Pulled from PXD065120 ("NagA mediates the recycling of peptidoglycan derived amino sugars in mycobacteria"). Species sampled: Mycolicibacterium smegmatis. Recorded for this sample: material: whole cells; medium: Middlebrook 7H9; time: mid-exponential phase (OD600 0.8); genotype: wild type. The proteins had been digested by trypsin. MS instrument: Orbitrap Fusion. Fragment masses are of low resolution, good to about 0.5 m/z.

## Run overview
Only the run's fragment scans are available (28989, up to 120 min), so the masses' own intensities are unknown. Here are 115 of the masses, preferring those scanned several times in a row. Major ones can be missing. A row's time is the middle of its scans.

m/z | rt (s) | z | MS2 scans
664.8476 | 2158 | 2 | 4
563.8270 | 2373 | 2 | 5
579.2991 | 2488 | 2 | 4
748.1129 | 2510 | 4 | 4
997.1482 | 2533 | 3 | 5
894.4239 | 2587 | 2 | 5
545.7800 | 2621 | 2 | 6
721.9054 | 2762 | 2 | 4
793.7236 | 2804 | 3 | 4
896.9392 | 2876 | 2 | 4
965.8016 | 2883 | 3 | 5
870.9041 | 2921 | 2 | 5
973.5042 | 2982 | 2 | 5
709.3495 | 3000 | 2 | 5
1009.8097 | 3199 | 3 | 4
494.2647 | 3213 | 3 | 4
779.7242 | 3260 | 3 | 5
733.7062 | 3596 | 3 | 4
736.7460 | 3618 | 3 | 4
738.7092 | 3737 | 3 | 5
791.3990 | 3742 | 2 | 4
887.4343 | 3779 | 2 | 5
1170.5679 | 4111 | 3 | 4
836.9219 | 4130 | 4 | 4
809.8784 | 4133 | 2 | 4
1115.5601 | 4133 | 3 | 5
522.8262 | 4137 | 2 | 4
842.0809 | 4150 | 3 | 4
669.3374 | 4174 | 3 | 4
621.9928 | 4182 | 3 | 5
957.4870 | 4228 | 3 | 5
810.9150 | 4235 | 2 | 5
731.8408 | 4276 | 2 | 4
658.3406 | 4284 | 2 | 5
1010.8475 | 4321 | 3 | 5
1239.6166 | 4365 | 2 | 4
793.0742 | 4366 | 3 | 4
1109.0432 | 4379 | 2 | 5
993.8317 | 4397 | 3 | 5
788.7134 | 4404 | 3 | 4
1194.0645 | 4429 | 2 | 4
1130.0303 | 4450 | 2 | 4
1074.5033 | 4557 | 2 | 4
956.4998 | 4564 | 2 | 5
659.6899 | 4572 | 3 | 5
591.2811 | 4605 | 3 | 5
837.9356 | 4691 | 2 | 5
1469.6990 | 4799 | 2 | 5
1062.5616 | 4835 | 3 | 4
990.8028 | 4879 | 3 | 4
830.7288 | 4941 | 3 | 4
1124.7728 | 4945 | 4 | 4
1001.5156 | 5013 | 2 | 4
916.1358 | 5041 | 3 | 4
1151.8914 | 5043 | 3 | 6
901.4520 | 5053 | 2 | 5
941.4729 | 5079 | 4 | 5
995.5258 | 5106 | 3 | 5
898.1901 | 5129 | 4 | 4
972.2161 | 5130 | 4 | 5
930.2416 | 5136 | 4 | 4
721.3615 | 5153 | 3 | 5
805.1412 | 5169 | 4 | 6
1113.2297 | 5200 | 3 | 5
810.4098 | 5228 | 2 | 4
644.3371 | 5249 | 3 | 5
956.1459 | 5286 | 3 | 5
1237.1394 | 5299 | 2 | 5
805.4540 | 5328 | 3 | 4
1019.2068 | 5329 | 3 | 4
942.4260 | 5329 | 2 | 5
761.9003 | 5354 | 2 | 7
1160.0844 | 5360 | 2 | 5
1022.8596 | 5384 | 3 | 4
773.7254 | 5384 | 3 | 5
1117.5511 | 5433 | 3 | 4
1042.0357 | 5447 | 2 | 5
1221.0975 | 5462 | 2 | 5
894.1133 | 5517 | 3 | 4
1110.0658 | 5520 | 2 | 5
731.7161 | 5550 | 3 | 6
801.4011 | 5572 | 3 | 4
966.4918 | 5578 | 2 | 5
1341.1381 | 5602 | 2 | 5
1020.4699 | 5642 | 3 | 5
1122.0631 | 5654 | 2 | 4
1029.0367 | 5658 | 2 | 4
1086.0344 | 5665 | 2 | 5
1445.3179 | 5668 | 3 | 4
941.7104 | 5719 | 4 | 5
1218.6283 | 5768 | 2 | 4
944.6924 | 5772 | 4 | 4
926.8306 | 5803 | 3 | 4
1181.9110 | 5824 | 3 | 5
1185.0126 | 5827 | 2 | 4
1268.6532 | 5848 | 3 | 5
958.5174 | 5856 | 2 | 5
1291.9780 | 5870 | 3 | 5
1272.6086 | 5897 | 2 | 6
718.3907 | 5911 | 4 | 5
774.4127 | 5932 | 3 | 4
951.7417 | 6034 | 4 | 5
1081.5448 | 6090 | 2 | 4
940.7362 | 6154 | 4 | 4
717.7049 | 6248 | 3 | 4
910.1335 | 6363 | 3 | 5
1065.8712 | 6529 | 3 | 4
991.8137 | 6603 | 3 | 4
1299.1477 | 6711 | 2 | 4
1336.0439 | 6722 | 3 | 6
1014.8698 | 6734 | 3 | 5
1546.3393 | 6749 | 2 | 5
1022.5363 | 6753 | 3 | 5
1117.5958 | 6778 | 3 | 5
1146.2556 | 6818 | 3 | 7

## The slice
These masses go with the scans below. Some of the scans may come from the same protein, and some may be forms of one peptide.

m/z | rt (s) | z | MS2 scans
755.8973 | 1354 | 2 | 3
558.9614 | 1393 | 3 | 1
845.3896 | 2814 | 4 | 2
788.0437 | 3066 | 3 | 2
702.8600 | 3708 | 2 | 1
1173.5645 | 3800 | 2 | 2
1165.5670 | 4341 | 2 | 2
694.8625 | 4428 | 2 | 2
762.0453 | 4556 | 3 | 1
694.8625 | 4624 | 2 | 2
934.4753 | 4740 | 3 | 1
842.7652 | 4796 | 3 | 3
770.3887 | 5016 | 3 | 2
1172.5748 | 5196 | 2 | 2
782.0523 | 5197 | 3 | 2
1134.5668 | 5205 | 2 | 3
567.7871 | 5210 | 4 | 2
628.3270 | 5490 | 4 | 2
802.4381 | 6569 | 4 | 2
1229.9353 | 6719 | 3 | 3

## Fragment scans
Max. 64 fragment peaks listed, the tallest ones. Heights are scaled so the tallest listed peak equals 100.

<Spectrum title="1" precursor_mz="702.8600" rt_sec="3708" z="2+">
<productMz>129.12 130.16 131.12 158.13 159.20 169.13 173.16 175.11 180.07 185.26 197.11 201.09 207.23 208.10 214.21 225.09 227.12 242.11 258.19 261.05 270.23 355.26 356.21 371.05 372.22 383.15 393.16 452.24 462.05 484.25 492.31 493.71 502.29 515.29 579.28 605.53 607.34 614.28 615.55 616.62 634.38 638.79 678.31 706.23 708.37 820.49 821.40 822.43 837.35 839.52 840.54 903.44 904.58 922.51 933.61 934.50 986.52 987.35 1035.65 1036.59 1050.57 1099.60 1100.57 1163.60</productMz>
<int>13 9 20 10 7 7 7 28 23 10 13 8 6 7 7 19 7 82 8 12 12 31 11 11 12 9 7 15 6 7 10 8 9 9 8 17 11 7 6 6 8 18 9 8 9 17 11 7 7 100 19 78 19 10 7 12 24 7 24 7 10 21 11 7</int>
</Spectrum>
Marked peaks: y1 (175.11) | y3 (393.16) | y4 (579.28) | y5 (678.31) | y7 (903.44) | y7^2 (452.24) | y8 (1050.57) | y9 (1163.60) | b2 (242.11) | b3 (355.26) | b4 (502.29) | y1-NH3 (158.13) | b2-NH3 (225.09) | b4-H2O (484.25) | a2 (214.21) | b3 isotope (356.21) | y7 isotope (904.58)
Suggested sequence: IQIM(ox)PQVWAM(ox)R
How sure: confident
Source protein: Isocitrate dehydrogenase [NADP] (MSMEG_1654, A0QSZ3)

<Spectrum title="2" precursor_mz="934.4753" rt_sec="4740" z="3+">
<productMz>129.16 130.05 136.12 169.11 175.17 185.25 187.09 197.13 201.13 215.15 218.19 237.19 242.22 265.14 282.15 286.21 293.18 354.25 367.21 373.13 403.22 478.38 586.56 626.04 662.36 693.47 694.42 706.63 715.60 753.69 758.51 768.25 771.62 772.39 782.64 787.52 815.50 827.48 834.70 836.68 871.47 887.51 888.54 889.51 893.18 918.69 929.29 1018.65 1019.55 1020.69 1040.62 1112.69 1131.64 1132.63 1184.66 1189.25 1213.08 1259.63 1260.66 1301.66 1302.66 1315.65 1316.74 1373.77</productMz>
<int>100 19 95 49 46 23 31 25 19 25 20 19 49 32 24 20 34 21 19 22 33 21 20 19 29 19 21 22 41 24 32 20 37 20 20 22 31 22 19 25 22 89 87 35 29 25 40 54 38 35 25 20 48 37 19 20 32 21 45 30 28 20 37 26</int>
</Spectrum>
Marked peaks: y1 (175.17) | y4^2 (282.15) | y5 (662.36) | y7 (887.51) | y8 (1018.65) | y9 (1131.64) | y10 (1259.63) | b2 (293.18) | b11 (1301.66) | b12^2 (715.60) | b20^2 (1213.08) | b12-H2O^2 (706.63) | a2 (265.14) | imm. Y (136.12) | y8 isotope (1019.55) | y9 isotope (1132.63) | b11 isotope (1302.66)
Suggested sequence: EYLKDHDTEGLKIQIMPQVWAMR
How sure: confident
Source protein: Isocitrate dehydrogenase [NADP] (MSMEG_1654, A0QSZ3)

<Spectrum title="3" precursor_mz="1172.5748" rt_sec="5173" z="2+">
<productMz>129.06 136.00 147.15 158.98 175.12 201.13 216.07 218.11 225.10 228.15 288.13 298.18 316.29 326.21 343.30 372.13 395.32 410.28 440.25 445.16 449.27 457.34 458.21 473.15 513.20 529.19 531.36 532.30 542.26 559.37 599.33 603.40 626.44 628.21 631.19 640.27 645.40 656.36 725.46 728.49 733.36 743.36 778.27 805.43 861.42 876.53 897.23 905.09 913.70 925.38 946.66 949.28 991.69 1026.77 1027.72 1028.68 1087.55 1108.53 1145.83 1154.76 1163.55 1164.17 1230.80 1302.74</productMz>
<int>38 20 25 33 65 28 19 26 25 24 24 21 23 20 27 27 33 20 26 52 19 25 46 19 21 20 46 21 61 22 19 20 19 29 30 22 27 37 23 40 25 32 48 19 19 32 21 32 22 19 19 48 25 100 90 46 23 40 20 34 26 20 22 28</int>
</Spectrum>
Marked peaks: y1 (175.12) | y2 (288.13) | y7 (805.43) | y8 (876.53) | y12 (1302.74) | y17^2 (913.70) | y20^2 (1087.55) | b4 (372.13) | b6 (656.36) | b7 (743.36) | b7-H2O (725.46) | parent-H2O^2 (1163.55)
Suggested sequence: GISNFHSPSDVIVDASMPAMIR
How sure: confident
Source protein: Isocitrate dehydrogenase [NADP] (MSMEG_1654, A0QSZ3)

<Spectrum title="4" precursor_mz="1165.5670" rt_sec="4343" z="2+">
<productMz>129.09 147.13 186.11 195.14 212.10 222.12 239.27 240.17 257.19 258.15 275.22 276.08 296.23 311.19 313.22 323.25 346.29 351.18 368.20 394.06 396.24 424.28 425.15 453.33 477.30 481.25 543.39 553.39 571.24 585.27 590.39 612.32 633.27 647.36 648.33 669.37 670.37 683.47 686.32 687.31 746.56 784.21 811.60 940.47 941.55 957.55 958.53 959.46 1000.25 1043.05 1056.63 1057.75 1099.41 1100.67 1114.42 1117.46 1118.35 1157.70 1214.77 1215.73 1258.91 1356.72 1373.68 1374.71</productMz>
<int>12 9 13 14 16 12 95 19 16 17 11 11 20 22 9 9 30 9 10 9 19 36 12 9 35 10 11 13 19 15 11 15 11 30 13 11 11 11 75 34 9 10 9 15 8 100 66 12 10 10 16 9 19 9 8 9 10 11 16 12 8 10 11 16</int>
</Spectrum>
Marked peaks: y1 (147.13) | y2 (275.22) | y3 (346.29) | y4 (477.30) | y5 (590.39) | y6 (647.36) | y7 (746.56) | y9 (957.55) | y10 (1056.63) | y11 (1157.70) | y12 (1214.77) | b2 (239.27) | b3 (296.23) | b4 (424.28) | b5 (571.24) | b6 (686.32) | b13 (1373.68) | y2-H2O (257.19) | y2-NH3 (258.15) | b5-H2O (553.39) | b6-NH3 (669.37) | b10-NH3 (1099.41) | b13-NH3 (1356.72) | a4 (396.24) | a5 (543.39) | b4 isotope (425.15) | y6 isotope (648.33) | b6 isotope (687.31) | y9 isotope (958.53) | y10 isotope (1057.75) | y12 isotope (1215.73)
Suggested sequence: THGQFDPTTMGTVPNVGLMAQK
How sure: confident
Source protein: Isocitrate dehydrogenase [NADP] (MSMEG_1654, A0QSZ3)

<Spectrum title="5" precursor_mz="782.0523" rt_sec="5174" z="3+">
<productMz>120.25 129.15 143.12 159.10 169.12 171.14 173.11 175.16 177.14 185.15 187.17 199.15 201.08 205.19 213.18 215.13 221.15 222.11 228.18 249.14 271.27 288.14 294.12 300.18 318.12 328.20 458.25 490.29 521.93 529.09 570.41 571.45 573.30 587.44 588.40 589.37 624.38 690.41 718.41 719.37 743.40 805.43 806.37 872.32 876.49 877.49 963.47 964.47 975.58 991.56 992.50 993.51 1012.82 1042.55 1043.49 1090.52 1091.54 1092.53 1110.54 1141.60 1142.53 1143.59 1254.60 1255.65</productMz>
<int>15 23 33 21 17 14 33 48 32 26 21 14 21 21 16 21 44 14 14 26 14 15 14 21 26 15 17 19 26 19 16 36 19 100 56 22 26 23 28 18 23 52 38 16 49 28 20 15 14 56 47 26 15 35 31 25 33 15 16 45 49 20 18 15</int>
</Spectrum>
Same neutral mass as scan 3, in a different charge state and at about the same time. The peaks in common include that scan's b7, y1, y2, y7 and y8.
Marked peaks: y1 (175.16) | y2 (288.14) | y4 (490.29) | y5 (587.44) | y6 (718.41) | y7 (805.43) | y8 (876.49) | y9 (991.56) | y10 (1090.52) | b2 (171.14) | b7 (743.40) | b10 (1042.55) | b10^2 (521.93) | b11 (1141.60) | b11^2 (571.45) | b12 (1254.60) | b19^2 (963.47) | y2-NH3 (271.27) | a2 (143.12) | imm. F (120.25) | y8 isotope (877.49) | b12 isotope (1255.65)
Suggested sequence: GISNFHSPSDVIVDASMPAMIR
How sure: confident
Source protein: Isocitrate dehydrogenase [NADP] (MSMEG_1654, A0QSZ3)

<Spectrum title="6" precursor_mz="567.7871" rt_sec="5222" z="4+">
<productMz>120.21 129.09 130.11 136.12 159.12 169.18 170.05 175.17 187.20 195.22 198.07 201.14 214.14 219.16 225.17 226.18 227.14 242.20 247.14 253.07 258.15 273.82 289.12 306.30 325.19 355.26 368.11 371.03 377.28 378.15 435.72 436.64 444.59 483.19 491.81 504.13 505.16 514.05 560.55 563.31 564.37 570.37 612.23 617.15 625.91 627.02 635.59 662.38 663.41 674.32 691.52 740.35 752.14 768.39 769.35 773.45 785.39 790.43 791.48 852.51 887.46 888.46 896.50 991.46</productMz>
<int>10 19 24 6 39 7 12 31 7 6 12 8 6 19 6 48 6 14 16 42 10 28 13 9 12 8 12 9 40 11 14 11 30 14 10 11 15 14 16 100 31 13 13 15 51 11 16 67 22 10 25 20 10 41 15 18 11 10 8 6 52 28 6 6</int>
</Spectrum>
Against scan 2, this peptide measures about 533.28 Da lighter. Shared peaks include scan 2's y1, y5 and y7. Moved by the same mass: that scan's b11 to 768.39 (b7 here).
Marked peaks: y1 (175.17) | y2 (306.30) | y3 (377.28) | y4 (563.31) | y5 (662.38) | y6 (790.43) | y7 (887.46) | y7^2 (444.59) | b2 (253.07) | b3 (368.11) | b7 (768.39) | b8 (896.50) | b9^2 (505.16) | b11^2 (625.91) | b12^2 (691.52) | y2-NH3 (289.12) | y6-NH3 (773.45) | b9-H2O (991.46) | b10-H2O^2 (560.55) | a2 (225.17) | a7 or b13^2 (740.35) | imm. W (159.12) | y3 isotope (378.15) | y4 isotope (564.37) | y5 isotope (663.41) | b7 isotope (769.35) | y7 isotope (888.46)
Suggested sequence: DHDTEGLKIQIMPQVWAMR
How sure: confident
Source protein: Isocitrate dehydrogenase [NADP] (MSMEG_1654, A0QSZ3)

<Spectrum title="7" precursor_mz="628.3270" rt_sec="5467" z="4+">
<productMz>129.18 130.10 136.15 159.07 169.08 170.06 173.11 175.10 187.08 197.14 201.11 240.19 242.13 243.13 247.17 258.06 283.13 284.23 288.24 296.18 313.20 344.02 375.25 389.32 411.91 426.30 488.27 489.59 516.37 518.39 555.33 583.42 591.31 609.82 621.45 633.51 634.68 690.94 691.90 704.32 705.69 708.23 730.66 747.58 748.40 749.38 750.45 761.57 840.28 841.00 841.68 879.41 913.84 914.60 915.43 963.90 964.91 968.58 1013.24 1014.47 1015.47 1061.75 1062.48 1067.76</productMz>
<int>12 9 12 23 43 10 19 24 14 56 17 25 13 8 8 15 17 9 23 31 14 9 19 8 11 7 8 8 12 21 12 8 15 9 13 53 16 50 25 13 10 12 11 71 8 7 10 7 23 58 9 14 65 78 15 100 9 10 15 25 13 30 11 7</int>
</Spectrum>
Marked peaks: y1 (175.10) | y2 (288.24) | y4 (516.37) | y7 (879.41) | y8^2 (518.39) | y10^2 (633.51) | y11^2 (690.94) | y12^2 (747.58) | y13^2 (840.28) | y14^2 (913.84) | y14^3 (609.82) | y15^2 (963.90) | y16^2 (1013.24) | y17^2 (1061.75) | y17^3 (708.23) | b2 (201.11) | b3 (258.06) | b4 (389.32) | b3-H2O (240.19) | a2 (173.11) | imm. W (159.07)
Suggested sequence: LSGMPVVFWLDTERPHEVELR
How sure: confident
Source protein: Isocitrate dehydrogenase [NADP] (MSMEG_1654, A0QSZ3)

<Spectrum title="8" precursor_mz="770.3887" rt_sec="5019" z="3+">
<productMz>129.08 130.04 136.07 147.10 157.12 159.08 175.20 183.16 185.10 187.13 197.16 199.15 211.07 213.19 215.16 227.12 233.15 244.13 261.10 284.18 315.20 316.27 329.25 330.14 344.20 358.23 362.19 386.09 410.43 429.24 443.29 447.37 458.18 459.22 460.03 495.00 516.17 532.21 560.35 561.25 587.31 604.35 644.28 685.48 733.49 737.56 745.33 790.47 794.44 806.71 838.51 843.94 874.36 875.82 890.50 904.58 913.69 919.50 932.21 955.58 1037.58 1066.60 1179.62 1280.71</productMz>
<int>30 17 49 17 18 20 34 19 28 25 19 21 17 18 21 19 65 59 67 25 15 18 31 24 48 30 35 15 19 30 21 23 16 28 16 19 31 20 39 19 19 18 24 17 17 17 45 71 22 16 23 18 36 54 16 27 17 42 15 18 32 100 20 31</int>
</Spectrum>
Marked peaks: y1 (147.10) | y2 (244.13) | y3 (315.20) | y5 (459.22) | y6 (516.17) | y7 (587.31) | y8 (644.28) | y9 (745.33) | y10 (874.36) | y11 (1037.58) | y13^2 (604.35) | y19^2 (875.82) | b2 (261.10) | b5 (560.35) | y1-H2O (129.08) | y2-NH3 (227.12) | b4-H2O (443.29) | a2 (233.15) | imm. Y (136.07) | b5 isotope (561.25)
Suggested sequence: M(ox)LSIVPLM(ox)AGGGLYETGAGGSAPK
How sure: confident
Source protein: Isocitrate dehydrogenase [NADP] (MSMEG_1654, A0QSZ3)

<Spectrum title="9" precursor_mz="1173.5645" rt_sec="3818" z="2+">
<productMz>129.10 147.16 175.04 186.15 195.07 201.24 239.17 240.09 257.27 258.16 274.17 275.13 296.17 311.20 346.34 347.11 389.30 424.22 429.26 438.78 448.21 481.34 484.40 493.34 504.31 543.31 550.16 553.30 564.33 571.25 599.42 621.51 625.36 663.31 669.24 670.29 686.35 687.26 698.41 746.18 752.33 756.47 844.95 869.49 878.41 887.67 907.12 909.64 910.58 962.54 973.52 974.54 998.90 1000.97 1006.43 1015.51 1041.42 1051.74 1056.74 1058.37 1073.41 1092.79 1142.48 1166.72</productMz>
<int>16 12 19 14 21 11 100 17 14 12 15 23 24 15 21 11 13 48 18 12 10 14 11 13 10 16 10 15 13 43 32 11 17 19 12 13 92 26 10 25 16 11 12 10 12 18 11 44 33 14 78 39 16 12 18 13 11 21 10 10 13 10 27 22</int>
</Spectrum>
Against scan 4, this peptide measures about 15.99 Da heavier. Shared peaks include that scan's b2, b3, b4, b5, b6, y1, y2 and y3. Shifted by that mass: scan 4's y4 to 493.34, y6 to 663.31, y9 to 973.52.
Marked peaks: y1 (147.16) | y2 (275.13) | y3 (346.34) | y4 (493.34) | y6 (663.31) | y9 (973.52) | b2 (239.17) | b3 (296.17) | b4 (424.22) | b5 (571.25) | b6 (686.35) | y1-H2O (129.10) | y2-H2O (257.27) | b5-H2O (553.30) | b6-NH3 (669.24) | a5 (543.31) | b6 isotope (687.26) | y9 isotope (974.54)
Suggested sequence: THGQFDPTTMGTVPNVGLM(ox)AQK
How sure: confident
Source protein: Isocitrate dehydrogenase [NADP] (MSMEG_1654, A0QSZ3)

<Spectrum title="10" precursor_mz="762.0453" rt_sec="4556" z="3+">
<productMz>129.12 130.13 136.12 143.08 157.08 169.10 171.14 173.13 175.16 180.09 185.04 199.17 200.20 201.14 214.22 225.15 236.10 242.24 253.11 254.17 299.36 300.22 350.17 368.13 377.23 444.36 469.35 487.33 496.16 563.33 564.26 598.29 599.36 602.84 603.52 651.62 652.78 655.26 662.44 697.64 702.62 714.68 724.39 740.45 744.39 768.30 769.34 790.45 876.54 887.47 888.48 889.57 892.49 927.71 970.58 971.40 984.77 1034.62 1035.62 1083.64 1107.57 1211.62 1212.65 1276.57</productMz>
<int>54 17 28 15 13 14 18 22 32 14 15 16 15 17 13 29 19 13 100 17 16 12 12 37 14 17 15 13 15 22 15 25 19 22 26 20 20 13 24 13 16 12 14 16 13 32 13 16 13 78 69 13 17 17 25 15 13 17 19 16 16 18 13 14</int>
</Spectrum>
Against scan 6, this peptide measures about 15.99 Da heavier. The peaks in common include that scan's b7, y1, y3, y4, y5, y6, y7 and y7^2.
Marked peaks: y1 (175.16) | y3 (377.23) | y4 (563.33) | y5 (662.44) | y6 (790.45) | y7 (887.47) | y7^2 (444.36) | y8 (1034.62) | b2 (253.11) | b3 (368.13) | b5 (598.29) | b6 (655.26) | b7 (768.30) | b3-H2O (350.17) | a2 (225.15) | b7 isotope (769.34)
Suggested sequence: DHDTEGLKIQIM(ox)PQVWAMR
How sure: confident
Source protein: Isocitrate dehydrogenase [NADP] (MSMEG_1654, A0QSZ3)

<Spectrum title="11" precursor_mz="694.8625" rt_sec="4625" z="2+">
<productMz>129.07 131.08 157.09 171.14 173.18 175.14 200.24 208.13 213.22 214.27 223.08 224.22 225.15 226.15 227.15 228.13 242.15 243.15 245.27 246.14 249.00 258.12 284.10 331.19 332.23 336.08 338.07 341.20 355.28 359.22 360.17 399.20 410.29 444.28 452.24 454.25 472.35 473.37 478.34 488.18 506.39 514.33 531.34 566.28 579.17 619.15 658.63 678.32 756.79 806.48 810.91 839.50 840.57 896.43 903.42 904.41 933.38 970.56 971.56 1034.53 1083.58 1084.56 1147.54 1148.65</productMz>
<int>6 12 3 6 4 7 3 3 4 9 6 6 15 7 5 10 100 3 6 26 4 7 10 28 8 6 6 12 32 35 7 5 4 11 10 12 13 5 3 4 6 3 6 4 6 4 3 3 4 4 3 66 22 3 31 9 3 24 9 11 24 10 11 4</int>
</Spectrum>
Against scan 1, the neutral mass is about 16.00 Da lighter. Recurring here: scan 1's b2, b3, y1, y4, y5, y7 and y7^2. Shifted by that mass: that scan's y8 to 1034.53, y9 to 1147.54.
Marked peaks: y1 (175.14) | y4 (579.17) | y5 (678.32) | y6 (806.48) | y7 (903.42) | y7^2 (452.24) | y8 (1034.53) | y9 (1147.54) | b2 (242.15) | b3 (355.28) | y1-H2O (157.09) | b2-H2O (224.22) | b2-NH3 (225.15) | b5-NH3 (566.28) | a2 (214.27) | y7 isotope (904.41) | y9 isotope (1148.65)
Suggested sequence: IQIMPQVWAM(ox)R
How sure: confident
Source protein: Isocitrate dehydrogenase [NADP] (MSMEG_1654, A0QSZ3)

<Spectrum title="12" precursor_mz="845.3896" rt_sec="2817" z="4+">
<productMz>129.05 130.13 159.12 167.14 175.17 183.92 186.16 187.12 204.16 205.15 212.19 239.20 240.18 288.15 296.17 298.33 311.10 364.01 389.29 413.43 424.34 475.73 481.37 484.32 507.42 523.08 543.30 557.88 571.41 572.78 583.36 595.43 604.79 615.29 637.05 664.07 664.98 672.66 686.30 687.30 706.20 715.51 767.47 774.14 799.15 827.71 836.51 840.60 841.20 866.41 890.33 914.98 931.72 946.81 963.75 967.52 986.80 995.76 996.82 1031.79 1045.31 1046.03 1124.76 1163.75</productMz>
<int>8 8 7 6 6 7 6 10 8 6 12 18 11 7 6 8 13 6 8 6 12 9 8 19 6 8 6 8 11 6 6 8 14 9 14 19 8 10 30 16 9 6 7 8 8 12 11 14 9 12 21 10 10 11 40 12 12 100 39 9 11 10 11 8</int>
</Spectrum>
Relative to scan 9, the neutral mass is about 1032.41 Da heavier. The peaks in common include that scan's b2, b3, b4, b5 and b6.
Marked peaks: y5 (543.30) | y6 (706.20) | y15^2 (840.60) | y16^2 (890.33) | y18^2 (995.76) | y19^2 (1045.31) | y22^3 (799.15) | b2 (239.20) | b3 (296.17) | b4 (424.34) | b5 (571.41) | b6 (686.30) | b11^2 (595.43) | y18-H2O^2 (986.80) | b9-H2O (967.52) | b8-H2O or y24^3 (866.41) | y10 or b22-H2O^2 (1163.75) | b6 isotope (687.30)
Suggested sequence: THGQFDPTTM(ox)GTVPNVGLM(ox)AQKAEEYGSHDK
How sure: confident
Source protein: Isocitrate dehydrogenase [NADP] (MSMEG_1654, A0QSZ3)

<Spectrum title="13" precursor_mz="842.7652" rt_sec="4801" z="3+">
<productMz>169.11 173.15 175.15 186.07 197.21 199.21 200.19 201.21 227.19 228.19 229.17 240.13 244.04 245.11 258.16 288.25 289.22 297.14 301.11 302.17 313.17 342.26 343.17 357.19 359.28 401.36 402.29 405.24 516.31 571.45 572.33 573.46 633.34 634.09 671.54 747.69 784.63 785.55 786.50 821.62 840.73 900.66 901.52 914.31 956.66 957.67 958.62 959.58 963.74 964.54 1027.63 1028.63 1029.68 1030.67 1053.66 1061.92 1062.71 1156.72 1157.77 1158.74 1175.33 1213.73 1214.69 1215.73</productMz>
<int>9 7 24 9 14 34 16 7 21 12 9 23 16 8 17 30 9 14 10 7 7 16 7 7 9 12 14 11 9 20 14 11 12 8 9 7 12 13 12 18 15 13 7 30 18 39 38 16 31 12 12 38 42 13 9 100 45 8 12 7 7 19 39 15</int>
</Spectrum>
Against scan 7, the neutral mass is about 15.99 Da heavier. Shared peaks include scan 7's y2, y4, y10^2, y12^2, y13^2, y14^2, y15^2 and y17^2. Moved by the same mass: scan 7's b4 to 405.24.
Marked peaks: y1 (175.15) | y2 (288.25) | y4 (516.31) | y10^2 (633.34) | y12^2 (747.69) | y13^2 (840.73) | y14^2 (914.31) | y15^2 (963.74) | y17^2 (1061.92) | b3 (258.16) | b4 (405.24) | b3-H2O (240.13) | a2 (173.15)
Suggested sequence: LSGM(ox)PVVFWLDTERPHEVELR
How sure: confident
Source protein: Isocitrate dehydrogenase [NADP] (MSMEG_1654, A0QSZ3)

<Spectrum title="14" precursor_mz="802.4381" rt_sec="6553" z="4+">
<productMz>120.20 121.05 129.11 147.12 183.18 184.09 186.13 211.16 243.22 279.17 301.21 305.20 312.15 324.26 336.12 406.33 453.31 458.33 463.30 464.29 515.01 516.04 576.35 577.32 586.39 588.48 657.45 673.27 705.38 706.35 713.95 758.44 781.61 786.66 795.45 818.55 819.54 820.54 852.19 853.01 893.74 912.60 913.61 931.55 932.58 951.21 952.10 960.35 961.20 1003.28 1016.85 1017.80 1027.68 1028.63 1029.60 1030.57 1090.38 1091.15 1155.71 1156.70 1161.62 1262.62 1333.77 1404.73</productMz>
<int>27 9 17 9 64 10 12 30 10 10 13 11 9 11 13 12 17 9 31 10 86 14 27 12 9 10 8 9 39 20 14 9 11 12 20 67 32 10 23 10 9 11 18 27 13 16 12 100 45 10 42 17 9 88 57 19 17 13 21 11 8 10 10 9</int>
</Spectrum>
Marked peaks: y1 (147.12) | y3 (305.20) | y4 (406.33) | y5 (463.30) | y6 (576.35) | y7 (705.38) | y8 (818.55) | y9 (931.55) | y10 (1028.63) | y10^2 (515.01) | y11^2 (588.48) | b2 (186.13) | b3 (301.21) | b6 (586.39) | b7 (657.45) | b8 (758.44) | b12 (1155.71) | b14^2 (713.95) | b15^2 (795.45) | b16^2 (852.19) | b18^2 (960.35) | b19^2 (1016.85) | b20^2 (1090.38) | y1-H2O (129.11) | y9-H2O (913.61) | b15-H2O^2 (786.66) | b17-H2O^2 (893.74) | b18-H2O^2 (951.21) | imm. F (120.20) | y5 isotope (464.29) | y6 isotope (577.32) | y7 isotope (706.35) | y8 isotope (819.54) | y9 isotope (932.58) | y10 isotope (1029.60) | b12 isotope (1156.70)
Suggested sequence: GKDTIAATGNILRDYLTDLFPILELGTSAK
How sure: confident
Source protein: Isocitrate dehydrogenase [NADP] (MSMEG_1654, A0QSZ3)

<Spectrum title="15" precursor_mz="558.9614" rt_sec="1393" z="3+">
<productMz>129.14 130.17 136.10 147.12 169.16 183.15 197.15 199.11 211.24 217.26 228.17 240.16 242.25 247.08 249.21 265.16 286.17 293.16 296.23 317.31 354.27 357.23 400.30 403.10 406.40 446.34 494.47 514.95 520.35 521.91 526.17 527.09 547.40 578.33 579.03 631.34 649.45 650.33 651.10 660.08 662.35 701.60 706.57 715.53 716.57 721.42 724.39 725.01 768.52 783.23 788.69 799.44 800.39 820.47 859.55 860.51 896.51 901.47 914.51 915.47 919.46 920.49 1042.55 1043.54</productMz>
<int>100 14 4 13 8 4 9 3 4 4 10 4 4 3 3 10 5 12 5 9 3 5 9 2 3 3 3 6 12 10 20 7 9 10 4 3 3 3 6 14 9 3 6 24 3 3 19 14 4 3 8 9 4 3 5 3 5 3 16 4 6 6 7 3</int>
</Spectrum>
Marked peaks: y1 (147.12) | y4 (446.34) | y5 (547.40) | y6 (662.35) | y7 (799.44) | y7^2 (400.30) | y8 (914.51) | y9 (1042.55) | y9^2 (521.91) | y10^2 (578.33) | y11^2 (660.08) | y12^2 (724.39) | y13^2 (788.69) | y13^3 (526.17) | b2 (228.17) | b3 (357.23) | b4 (520.35) | b7^3 (293.16) | y1-H2O (129.14) | y2-H2O (242.25) | y12-H2O^2 (715.53) | b2-NH3 (211.24) | y3 or b5^2 (317.31) | imm. Y (136.10) | y7 isotope (800.39) | y8 isotope (915.47) | y9 isotope (1043.54)
Suggested sequence: VKEYLKDHDTEGLK
How sure: confident
Source protein: Isocitrate dehydrogenase [NADP] (MSMEG_1654, A0QSZ3)

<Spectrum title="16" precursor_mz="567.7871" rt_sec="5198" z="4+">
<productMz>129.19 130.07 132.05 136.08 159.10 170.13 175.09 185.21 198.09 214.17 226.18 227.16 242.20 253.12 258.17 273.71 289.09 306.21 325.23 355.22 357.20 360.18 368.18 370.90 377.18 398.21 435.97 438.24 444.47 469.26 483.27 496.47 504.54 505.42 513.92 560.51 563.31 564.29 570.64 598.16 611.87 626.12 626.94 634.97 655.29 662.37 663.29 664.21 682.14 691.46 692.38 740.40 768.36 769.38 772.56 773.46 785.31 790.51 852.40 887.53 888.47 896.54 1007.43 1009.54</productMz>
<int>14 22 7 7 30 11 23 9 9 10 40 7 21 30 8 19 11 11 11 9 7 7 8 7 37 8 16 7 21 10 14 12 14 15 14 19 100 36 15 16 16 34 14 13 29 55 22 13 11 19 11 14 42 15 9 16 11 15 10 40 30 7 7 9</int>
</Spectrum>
Same precursor as scan 6 and at about the same time. Shared peaks include that scan's y1, y2, y3, y4, y5, y6, y7 and y7^2.
Marked peaks: y1 (175.09) | y2 (306.21) | y3 (377.18) | y4 (563.31) | y5 (662.37) | y6 (790.51) | y7 (887.53) | y7^2 (444.47) | b2 (253.12) | b3 (368.18) | b4 (469.26) | b5 (598.16) | b6 (655.29) | b7 (768.36) | b8 (896.54) | b9 (1009.54) | b9^2 (505.42) | b11^2 (626.12) | b12^2 (691.46) | y3-NH3 (360.18) | b9-H2O^2 (496.47) | b10-H2O^2 (560.51) | imm. W (159.10) | y4 isotope (564.29) | y5 isotope (663.29) | b7 isotope (769.38)
Suggested sequence: DHDTEGLKIQIMPQVWAMR
How sure: confident
Source protein: Isocitrate dehydrogenase [NADP] (MSMEG_1654, A0QSZ3)

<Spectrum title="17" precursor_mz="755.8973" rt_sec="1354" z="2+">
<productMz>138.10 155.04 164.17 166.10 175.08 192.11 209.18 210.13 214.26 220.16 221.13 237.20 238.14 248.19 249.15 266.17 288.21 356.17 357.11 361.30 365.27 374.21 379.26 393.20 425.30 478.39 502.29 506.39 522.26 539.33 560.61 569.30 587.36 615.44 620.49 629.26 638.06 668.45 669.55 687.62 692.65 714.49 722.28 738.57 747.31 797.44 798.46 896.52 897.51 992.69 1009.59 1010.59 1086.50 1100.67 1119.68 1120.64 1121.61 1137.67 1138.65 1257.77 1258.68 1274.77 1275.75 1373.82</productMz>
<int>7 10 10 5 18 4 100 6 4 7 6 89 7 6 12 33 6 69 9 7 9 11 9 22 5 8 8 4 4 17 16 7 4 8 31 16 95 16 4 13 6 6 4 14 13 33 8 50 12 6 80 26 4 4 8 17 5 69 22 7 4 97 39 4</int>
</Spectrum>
Marked peaks: y1 (175.08) | y2 (288.21) | y3 (425.30) | y4 (539.33) | y5 (668.45) | y6 (797.44) | y7 (896.52) | y8 (1009.59) | y9 (1137.67) | y9^2 (569.30) | y10 (1274.77) | y10^2 (638.06) | y11 (1373.82) | y11^2 (687.62) | b2 (237.20) | b3 (374.21) | b4 (502.29) | b5 (615.44) | b6 (714.49) | b9 (1086.50) | y4-NH3 (522.26) | y8-NH3 (992.69) | y9-H2O (1119.68) | y9-NH3 (1120.64) | y9-H2O^2 (560.61) | y10-NH3 (1257.77) | b2-NH3 (220.16) | b3-H2O (356.17) | a2 (209.18) | a5 (587.36) | b3-H2O isotope (357.11) | y5 isotope (669.55) | y6 isotope (798.46) | y7 isotope (897.51) | y8 isotope (1010.59) | y9-NH3 isotope (1121.61) | y9 isotope (1138.65) | y10-NH3 isotope (1258.68) | y10 isotope (1275.75)
Suggested sequence: HVHQLVEENHLR
How sure: confident
Source protein: Isocitrate dehydrogenase [NADP] (MSMEG_1654, A0QSZ3)

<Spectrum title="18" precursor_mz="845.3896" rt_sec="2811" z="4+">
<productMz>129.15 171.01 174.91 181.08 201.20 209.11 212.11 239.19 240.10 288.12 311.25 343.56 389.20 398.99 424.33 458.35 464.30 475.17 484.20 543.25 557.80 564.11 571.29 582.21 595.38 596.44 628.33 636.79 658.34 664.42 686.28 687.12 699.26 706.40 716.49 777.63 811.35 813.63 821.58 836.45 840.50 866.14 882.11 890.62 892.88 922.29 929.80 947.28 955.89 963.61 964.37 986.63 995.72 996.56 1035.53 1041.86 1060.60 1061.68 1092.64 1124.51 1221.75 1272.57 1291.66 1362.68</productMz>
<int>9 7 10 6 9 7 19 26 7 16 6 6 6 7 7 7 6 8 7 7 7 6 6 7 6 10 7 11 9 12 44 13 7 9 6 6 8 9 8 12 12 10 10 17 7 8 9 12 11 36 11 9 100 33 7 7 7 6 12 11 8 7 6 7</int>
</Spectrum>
Same precursor as scan 12 and at about the same time. Recurring here: scan 12's b4, b5, b6, b11^2, y5, y6, y15^2 and y18^2.
Marked peaks: y5 (543.25) | y6 (706.40) | y10^2 (582.21) | y11 (1291.66) | y12 (1362.68) | y15^2 (840.50) | y18^2 (995.72) | y18^3 (664.42) | y21^2 (1124.51) | y24^3 (866.14) | b2 (239.19) | b4 (424.33) | b5 (571.29) | b6 (686.28) | b11^2 (595.38) | y1-H2O (129.15) | y18-H2O^2 (986.63) | a6 or y18-H2O^3 (658.34) | y17^2 or y8-NH3 (947.28) | b6 isotope (687.12)
Suggested sequence: THGQFDPTTM(ox)GTVPNVGLM(ox)AQKAEEYGSHDK
How sure: confident
Source protein: Isocitrate dehydrogenase [NADP] (MSMEG_1654, A0QSZ3)

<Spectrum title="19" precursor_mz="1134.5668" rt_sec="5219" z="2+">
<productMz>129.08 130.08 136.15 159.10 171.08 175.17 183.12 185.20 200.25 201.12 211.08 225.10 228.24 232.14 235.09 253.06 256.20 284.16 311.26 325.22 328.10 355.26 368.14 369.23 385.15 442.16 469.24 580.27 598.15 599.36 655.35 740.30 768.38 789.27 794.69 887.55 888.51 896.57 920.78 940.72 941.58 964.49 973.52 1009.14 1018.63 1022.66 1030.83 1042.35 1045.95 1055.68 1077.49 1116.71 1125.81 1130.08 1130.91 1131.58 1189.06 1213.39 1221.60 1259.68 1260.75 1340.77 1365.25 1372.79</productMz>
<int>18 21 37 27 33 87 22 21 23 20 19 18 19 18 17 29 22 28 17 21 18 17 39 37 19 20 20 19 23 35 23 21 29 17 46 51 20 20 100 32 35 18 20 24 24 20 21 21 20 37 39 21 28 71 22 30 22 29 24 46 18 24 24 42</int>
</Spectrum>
Same neutral mass as scan 6, at another charge and at about the same time. Shared peaks include scan 6's b2, b3, b7, b8, y1 and y7.
Marked peaks: y1 (175.17) | y7 (887.55) | y8 (1018.63) | y9 (1131.58) | y10 (1259.68) | y11 (1372.79) | y18^2 (1077.49) | b2 (253.06) | b3 (368.14) | b4 (469.24) | b5 (598.15) | b6 (655.35) | b7 (768.38) | b8 (896.57) | b2-H2O (235.09) | b5-H2O (580.27) | a2 (225.10) | parent-H2O^2 (1125.81) | imm. W (159.10) | y7 isotope (888.51) | y10 isotope (1260.75)
Suggested sequence: DHDTEGLKIQIMPQVWAMR
How sure: confident
Source protein: Isocitrate dehydrogenase [NADP] (MSMEG_1654, A0QSZ3)

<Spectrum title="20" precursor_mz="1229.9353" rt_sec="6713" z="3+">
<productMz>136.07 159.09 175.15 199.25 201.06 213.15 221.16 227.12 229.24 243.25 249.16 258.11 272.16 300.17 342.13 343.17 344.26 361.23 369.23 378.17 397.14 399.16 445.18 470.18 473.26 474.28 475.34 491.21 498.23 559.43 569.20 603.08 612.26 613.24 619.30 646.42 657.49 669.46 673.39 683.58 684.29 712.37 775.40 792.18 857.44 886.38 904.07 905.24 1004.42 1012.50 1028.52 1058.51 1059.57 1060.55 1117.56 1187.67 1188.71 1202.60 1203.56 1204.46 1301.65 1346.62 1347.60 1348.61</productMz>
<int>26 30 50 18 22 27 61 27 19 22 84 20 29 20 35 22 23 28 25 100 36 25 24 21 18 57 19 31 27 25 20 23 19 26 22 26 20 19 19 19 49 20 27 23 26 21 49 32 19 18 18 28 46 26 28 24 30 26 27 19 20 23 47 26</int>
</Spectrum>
Marked peaks: y1 (175.15) | y2 (361.23) | y3 (474.28) | y5 (646.42) | y6 (775.40) | y9 (1117.56) | y9^2 (559.43) | y11 (1346.62) | b2 (249.16) | b3 (378.17) | b4 (491.21) | b10 (1059.57) | b20^2 (1058.51) | b4-H2O (473.26) | a2 (221.16) | imm. W (159.09) | y3 isotope (475.34) | b10 isotope (1060.55)
Suggested sequence: TFEIPEDGVADIVDIDTGEVLLTQNVEEGDIWR
How sure: probable
Source protein: Isocitrate dehydrogenase [NADP] (MSMEG_1654, A0QSZ3)

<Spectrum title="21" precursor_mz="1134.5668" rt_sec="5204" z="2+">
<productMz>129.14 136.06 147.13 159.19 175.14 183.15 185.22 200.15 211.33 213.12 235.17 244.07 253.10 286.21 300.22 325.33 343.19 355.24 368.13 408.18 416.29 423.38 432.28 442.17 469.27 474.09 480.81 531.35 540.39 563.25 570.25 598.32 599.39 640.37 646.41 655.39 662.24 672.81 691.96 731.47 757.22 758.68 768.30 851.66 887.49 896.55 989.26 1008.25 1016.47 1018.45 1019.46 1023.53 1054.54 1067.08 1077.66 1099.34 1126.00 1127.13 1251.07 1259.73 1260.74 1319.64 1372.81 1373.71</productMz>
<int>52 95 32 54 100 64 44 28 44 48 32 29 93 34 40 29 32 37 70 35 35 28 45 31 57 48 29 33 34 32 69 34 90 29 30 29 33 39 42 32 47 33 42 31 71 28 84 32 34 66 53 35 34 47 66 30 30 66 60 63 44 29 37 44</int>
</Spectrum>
Same precursor as scan 19 and at about the same time. Recurring here: scan 19's b6, b7, b8, y1, y7, y8, y10 and y11.
Marked peaks: y1 (175.14) | y4 (563.25) | y5 (662.24) | y7 (887.49) | y8 (1018.45) | y10 (1259.73) | y11 (1372.81) | b2 (253.10) | b3 (368.13) | b4 (469.27) | b5 (598.32) | b6 (655.39) | b7 (768.30) | b8 (896.55) | imm. W (159.19) | y8 isotope (1019.46) | y10 isotope (1260.74)
Suggested sequence: DHDTEGLKIQIMPQVWAMR
How sure: confident
Source protein: Isocitrate dehydrogenase [NADP] (MSMEG_1654, A0QSZ3)

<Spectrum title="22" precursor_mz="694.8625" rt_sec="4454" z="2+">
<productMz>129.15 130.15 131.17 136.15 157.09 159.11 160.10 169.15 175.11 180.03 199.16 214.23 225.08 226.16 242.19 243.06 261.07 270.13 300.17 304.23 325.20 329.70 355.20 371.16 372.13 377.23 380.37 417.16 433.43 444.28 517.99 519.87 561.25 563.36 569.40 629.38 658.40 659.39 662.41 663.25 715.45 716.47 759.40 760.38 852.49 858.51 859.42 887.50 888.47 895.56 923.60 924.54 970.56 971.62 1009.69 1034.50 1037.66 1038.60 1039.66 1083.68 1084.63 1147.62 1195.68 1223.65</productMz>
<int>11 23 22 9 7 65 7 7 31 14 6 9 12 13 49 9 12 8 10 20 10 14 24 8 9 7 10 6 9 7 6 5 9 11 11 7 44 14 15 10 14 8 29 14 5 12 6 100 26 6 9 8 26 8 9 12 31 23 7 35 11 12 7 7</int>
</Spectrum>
Same precursor as scan 11, but 3 min earlier. A modification may sit on another residue here, which would move the fragments between the two sites. Recurring here: that scan's b2, b3, y1, y8 and y9.
Marked peaks: y1 (175.11) | y3 (377.23) | y4 (563.36) | y5 (662.41) | y7 (887.50) | y7^2 (444.28) | y8 (1034.50) | y8^2 (517.99) | y9 (1147.62) | b2 (242.19) | b3 (355.20) | b9 (1083.68) | y1-H2O (157.09) | b2-NH3 (225.08) | a2 (214.23) | imm. W (159.11) | y7 isotope (888.47) | b9 isotope (1084.63)
Suggested sequence: IQIM(ox)PQVWAMR
How sure: confident
Source protein: Isocitrate dehydrogenase [NADP] (MSMEG_1654, A0QSZ3)

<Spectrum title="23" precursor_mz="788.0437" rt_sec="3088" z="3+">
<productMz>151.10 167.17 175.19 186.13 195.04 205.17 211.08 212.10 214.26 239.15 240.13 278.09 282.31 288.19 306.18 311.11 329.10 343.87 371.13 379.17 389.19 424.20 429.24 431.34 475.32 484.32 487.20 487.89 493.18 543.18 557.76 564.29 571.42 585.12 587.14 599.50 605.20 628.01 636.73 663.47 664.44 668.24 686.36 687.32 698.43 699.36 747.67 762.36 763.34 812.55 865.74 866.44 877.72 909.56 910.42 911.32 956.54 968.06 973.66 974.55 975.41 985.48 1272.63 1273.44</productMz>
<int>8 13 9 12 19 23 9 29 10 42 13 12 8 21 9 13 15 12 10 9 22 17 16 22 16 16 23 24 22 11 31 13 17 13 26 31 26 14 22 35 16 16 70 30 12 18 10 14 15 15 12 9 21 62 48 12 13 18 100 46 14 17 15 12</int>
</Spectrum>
Against scan 9, this peptide measures about 15.99 Da heavier. Shared peaks include that scan's b2, b4, b5, b6, y4, y6 and y9.
Marked peaks: y4 (493.18) | y6 (663.47) | y7 (762.36) | y9 (973.66) | b2 (239.15) | b4 (424.20) | b5 (571.42) | b6 (686.36) | b6^2 (343.87) | b9 (985.48) | y4-H2O (475.32) | y9-NH3 (956.54) | b3-H2O (278.09) | b6-H2O (668.24) | b8-H2O (866.44) | b12-H2O (1272.63) | y6 isotope (664.44) | b6 isotope (687.32) | y9 isotope (974.55) | b12-H2O isotope (1273.44)
Suggested sequence: THGQFDPTTM(ox)GTVPNVGLM(ox)AQK
How sure: probable
Source protein: Isocitrate dehydrogenase [NADP] (MSMEG_1654, A0QSZ3)

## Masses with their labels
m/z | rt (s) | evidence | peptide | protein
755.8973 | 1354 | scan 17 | HVHQLVEENHLR | Isocitrate dehydrogenase [NADP] (A0QSZ3)
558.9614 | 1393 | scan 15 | VKEYLKDHDTEGLK | Isocitrate dehydrogenase [NADP] (A0QSZ3)
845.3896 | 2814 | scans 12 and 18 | THGQFDPTTM(ox)GTVPNVGLM(ox)AQKAEEYGSHDK | Isocitrate dehydrogenase [NADP] (A0QSZ3)
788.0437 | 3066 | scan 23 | THGQFDPTTM(ox)GTVPNVGLM(ox)AQK | Isocitrate dehydrogenase [NADP] (A0QSZ3)
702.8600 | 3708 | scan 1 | IQIM(ox)PQVWAM(ox)R | Isocitrate dehydrogenase [NADP] (A0QSZ3)
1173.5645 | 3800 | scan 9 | THGQFDPTTMGTVPNVGLM(ox)AQK | Isocitrate dehydrogenase [NADP] (A0QSZ3)
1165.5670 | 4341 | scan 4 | THGQFDPTTMGTVPNVGLMAQK | Isocitrate dehydrogenase [NADP] (A0QSZ3)
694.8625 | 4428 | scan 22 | IQIM(ox)PQVWAMR | Isocitrate dehydrogenase [NADP] (A0QSZ3)
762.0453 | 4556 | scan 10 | DHDTEGLKIQIM(ox)PQVWAMR | Isocitrate dehydrogenase [NADP] (A0QSZ3)
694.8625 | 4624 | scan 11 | IQIMPQVWAM(ox)R | Isocitrate dehydrogenase [NADP] (A0QSZ3)
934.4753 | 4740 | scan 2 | EYLKDHDTEGLKIQIMPQVWAMR | Isocitrate dehydrogenase [NADP] (A0QSZ3)
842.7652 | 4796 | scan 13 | LSGM(ox)PVVFWLDTERPHEVELR | Isocitrate dehydrogenase [NADP] (A0QSZ3)
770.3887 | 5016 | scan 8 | M(ox)LSIVPLM(ox)AGGGLYETGAGGSAPK | Isocitrate dehydrogenase [NADP] (A0QSZ3)
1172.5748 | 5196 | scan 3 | GISNFHSPSDVIVDASMPAMIR | Isocitrate dehydrogenase [NADP] (A0QSZ3)
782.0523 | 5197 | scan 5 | GISNFHSPSDVIVDASMPAMIR | Isocitrate dehydrogenase [NADP] (A0QSZ3)
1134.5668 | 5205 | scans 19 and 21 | DHDTEGLKIQIMPQVWAMR | Isocitrate dehydrogenase [NADP] (A0QSZ3)
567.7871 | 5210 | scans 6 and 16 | DHDTEGLKIQIMPQVWAMR | Isocitrate dehydrogenase [NADP] (A0QSZ3)
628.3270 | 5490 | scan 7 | LSGMPVVFWLDTERPHEVELR | Isocitrate dehydrogenase [NADP] (A0QSZ3)
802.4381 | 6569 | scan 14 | GKDTIAATGNILRDYLTDLFPILELGTSAK | Isocitrate dehydrogenase [NADP] (A0QSZ3)
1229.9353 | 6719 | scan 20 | TFEIPEDGVADIVDIDTGEVLLTQNVEEGDIWR | Isocitrate dehydrogenase [NADP] (A0QSZ3)

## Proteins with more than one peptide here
- Scans 1, 2, 3, 4, 5, 6, 7, 8, 9, 10, 11, 12, 13, 14, 15, 16, 17, 18, 19, 20, 21, 22 and 23: 12 peptides of Isocitrate dehydrogenase [NADP] (MSMEG_1654, A0QSZ3). These scans cover residues 339-360, 397-460, 482-502, 505-529 and 538-603 of its 743 residues.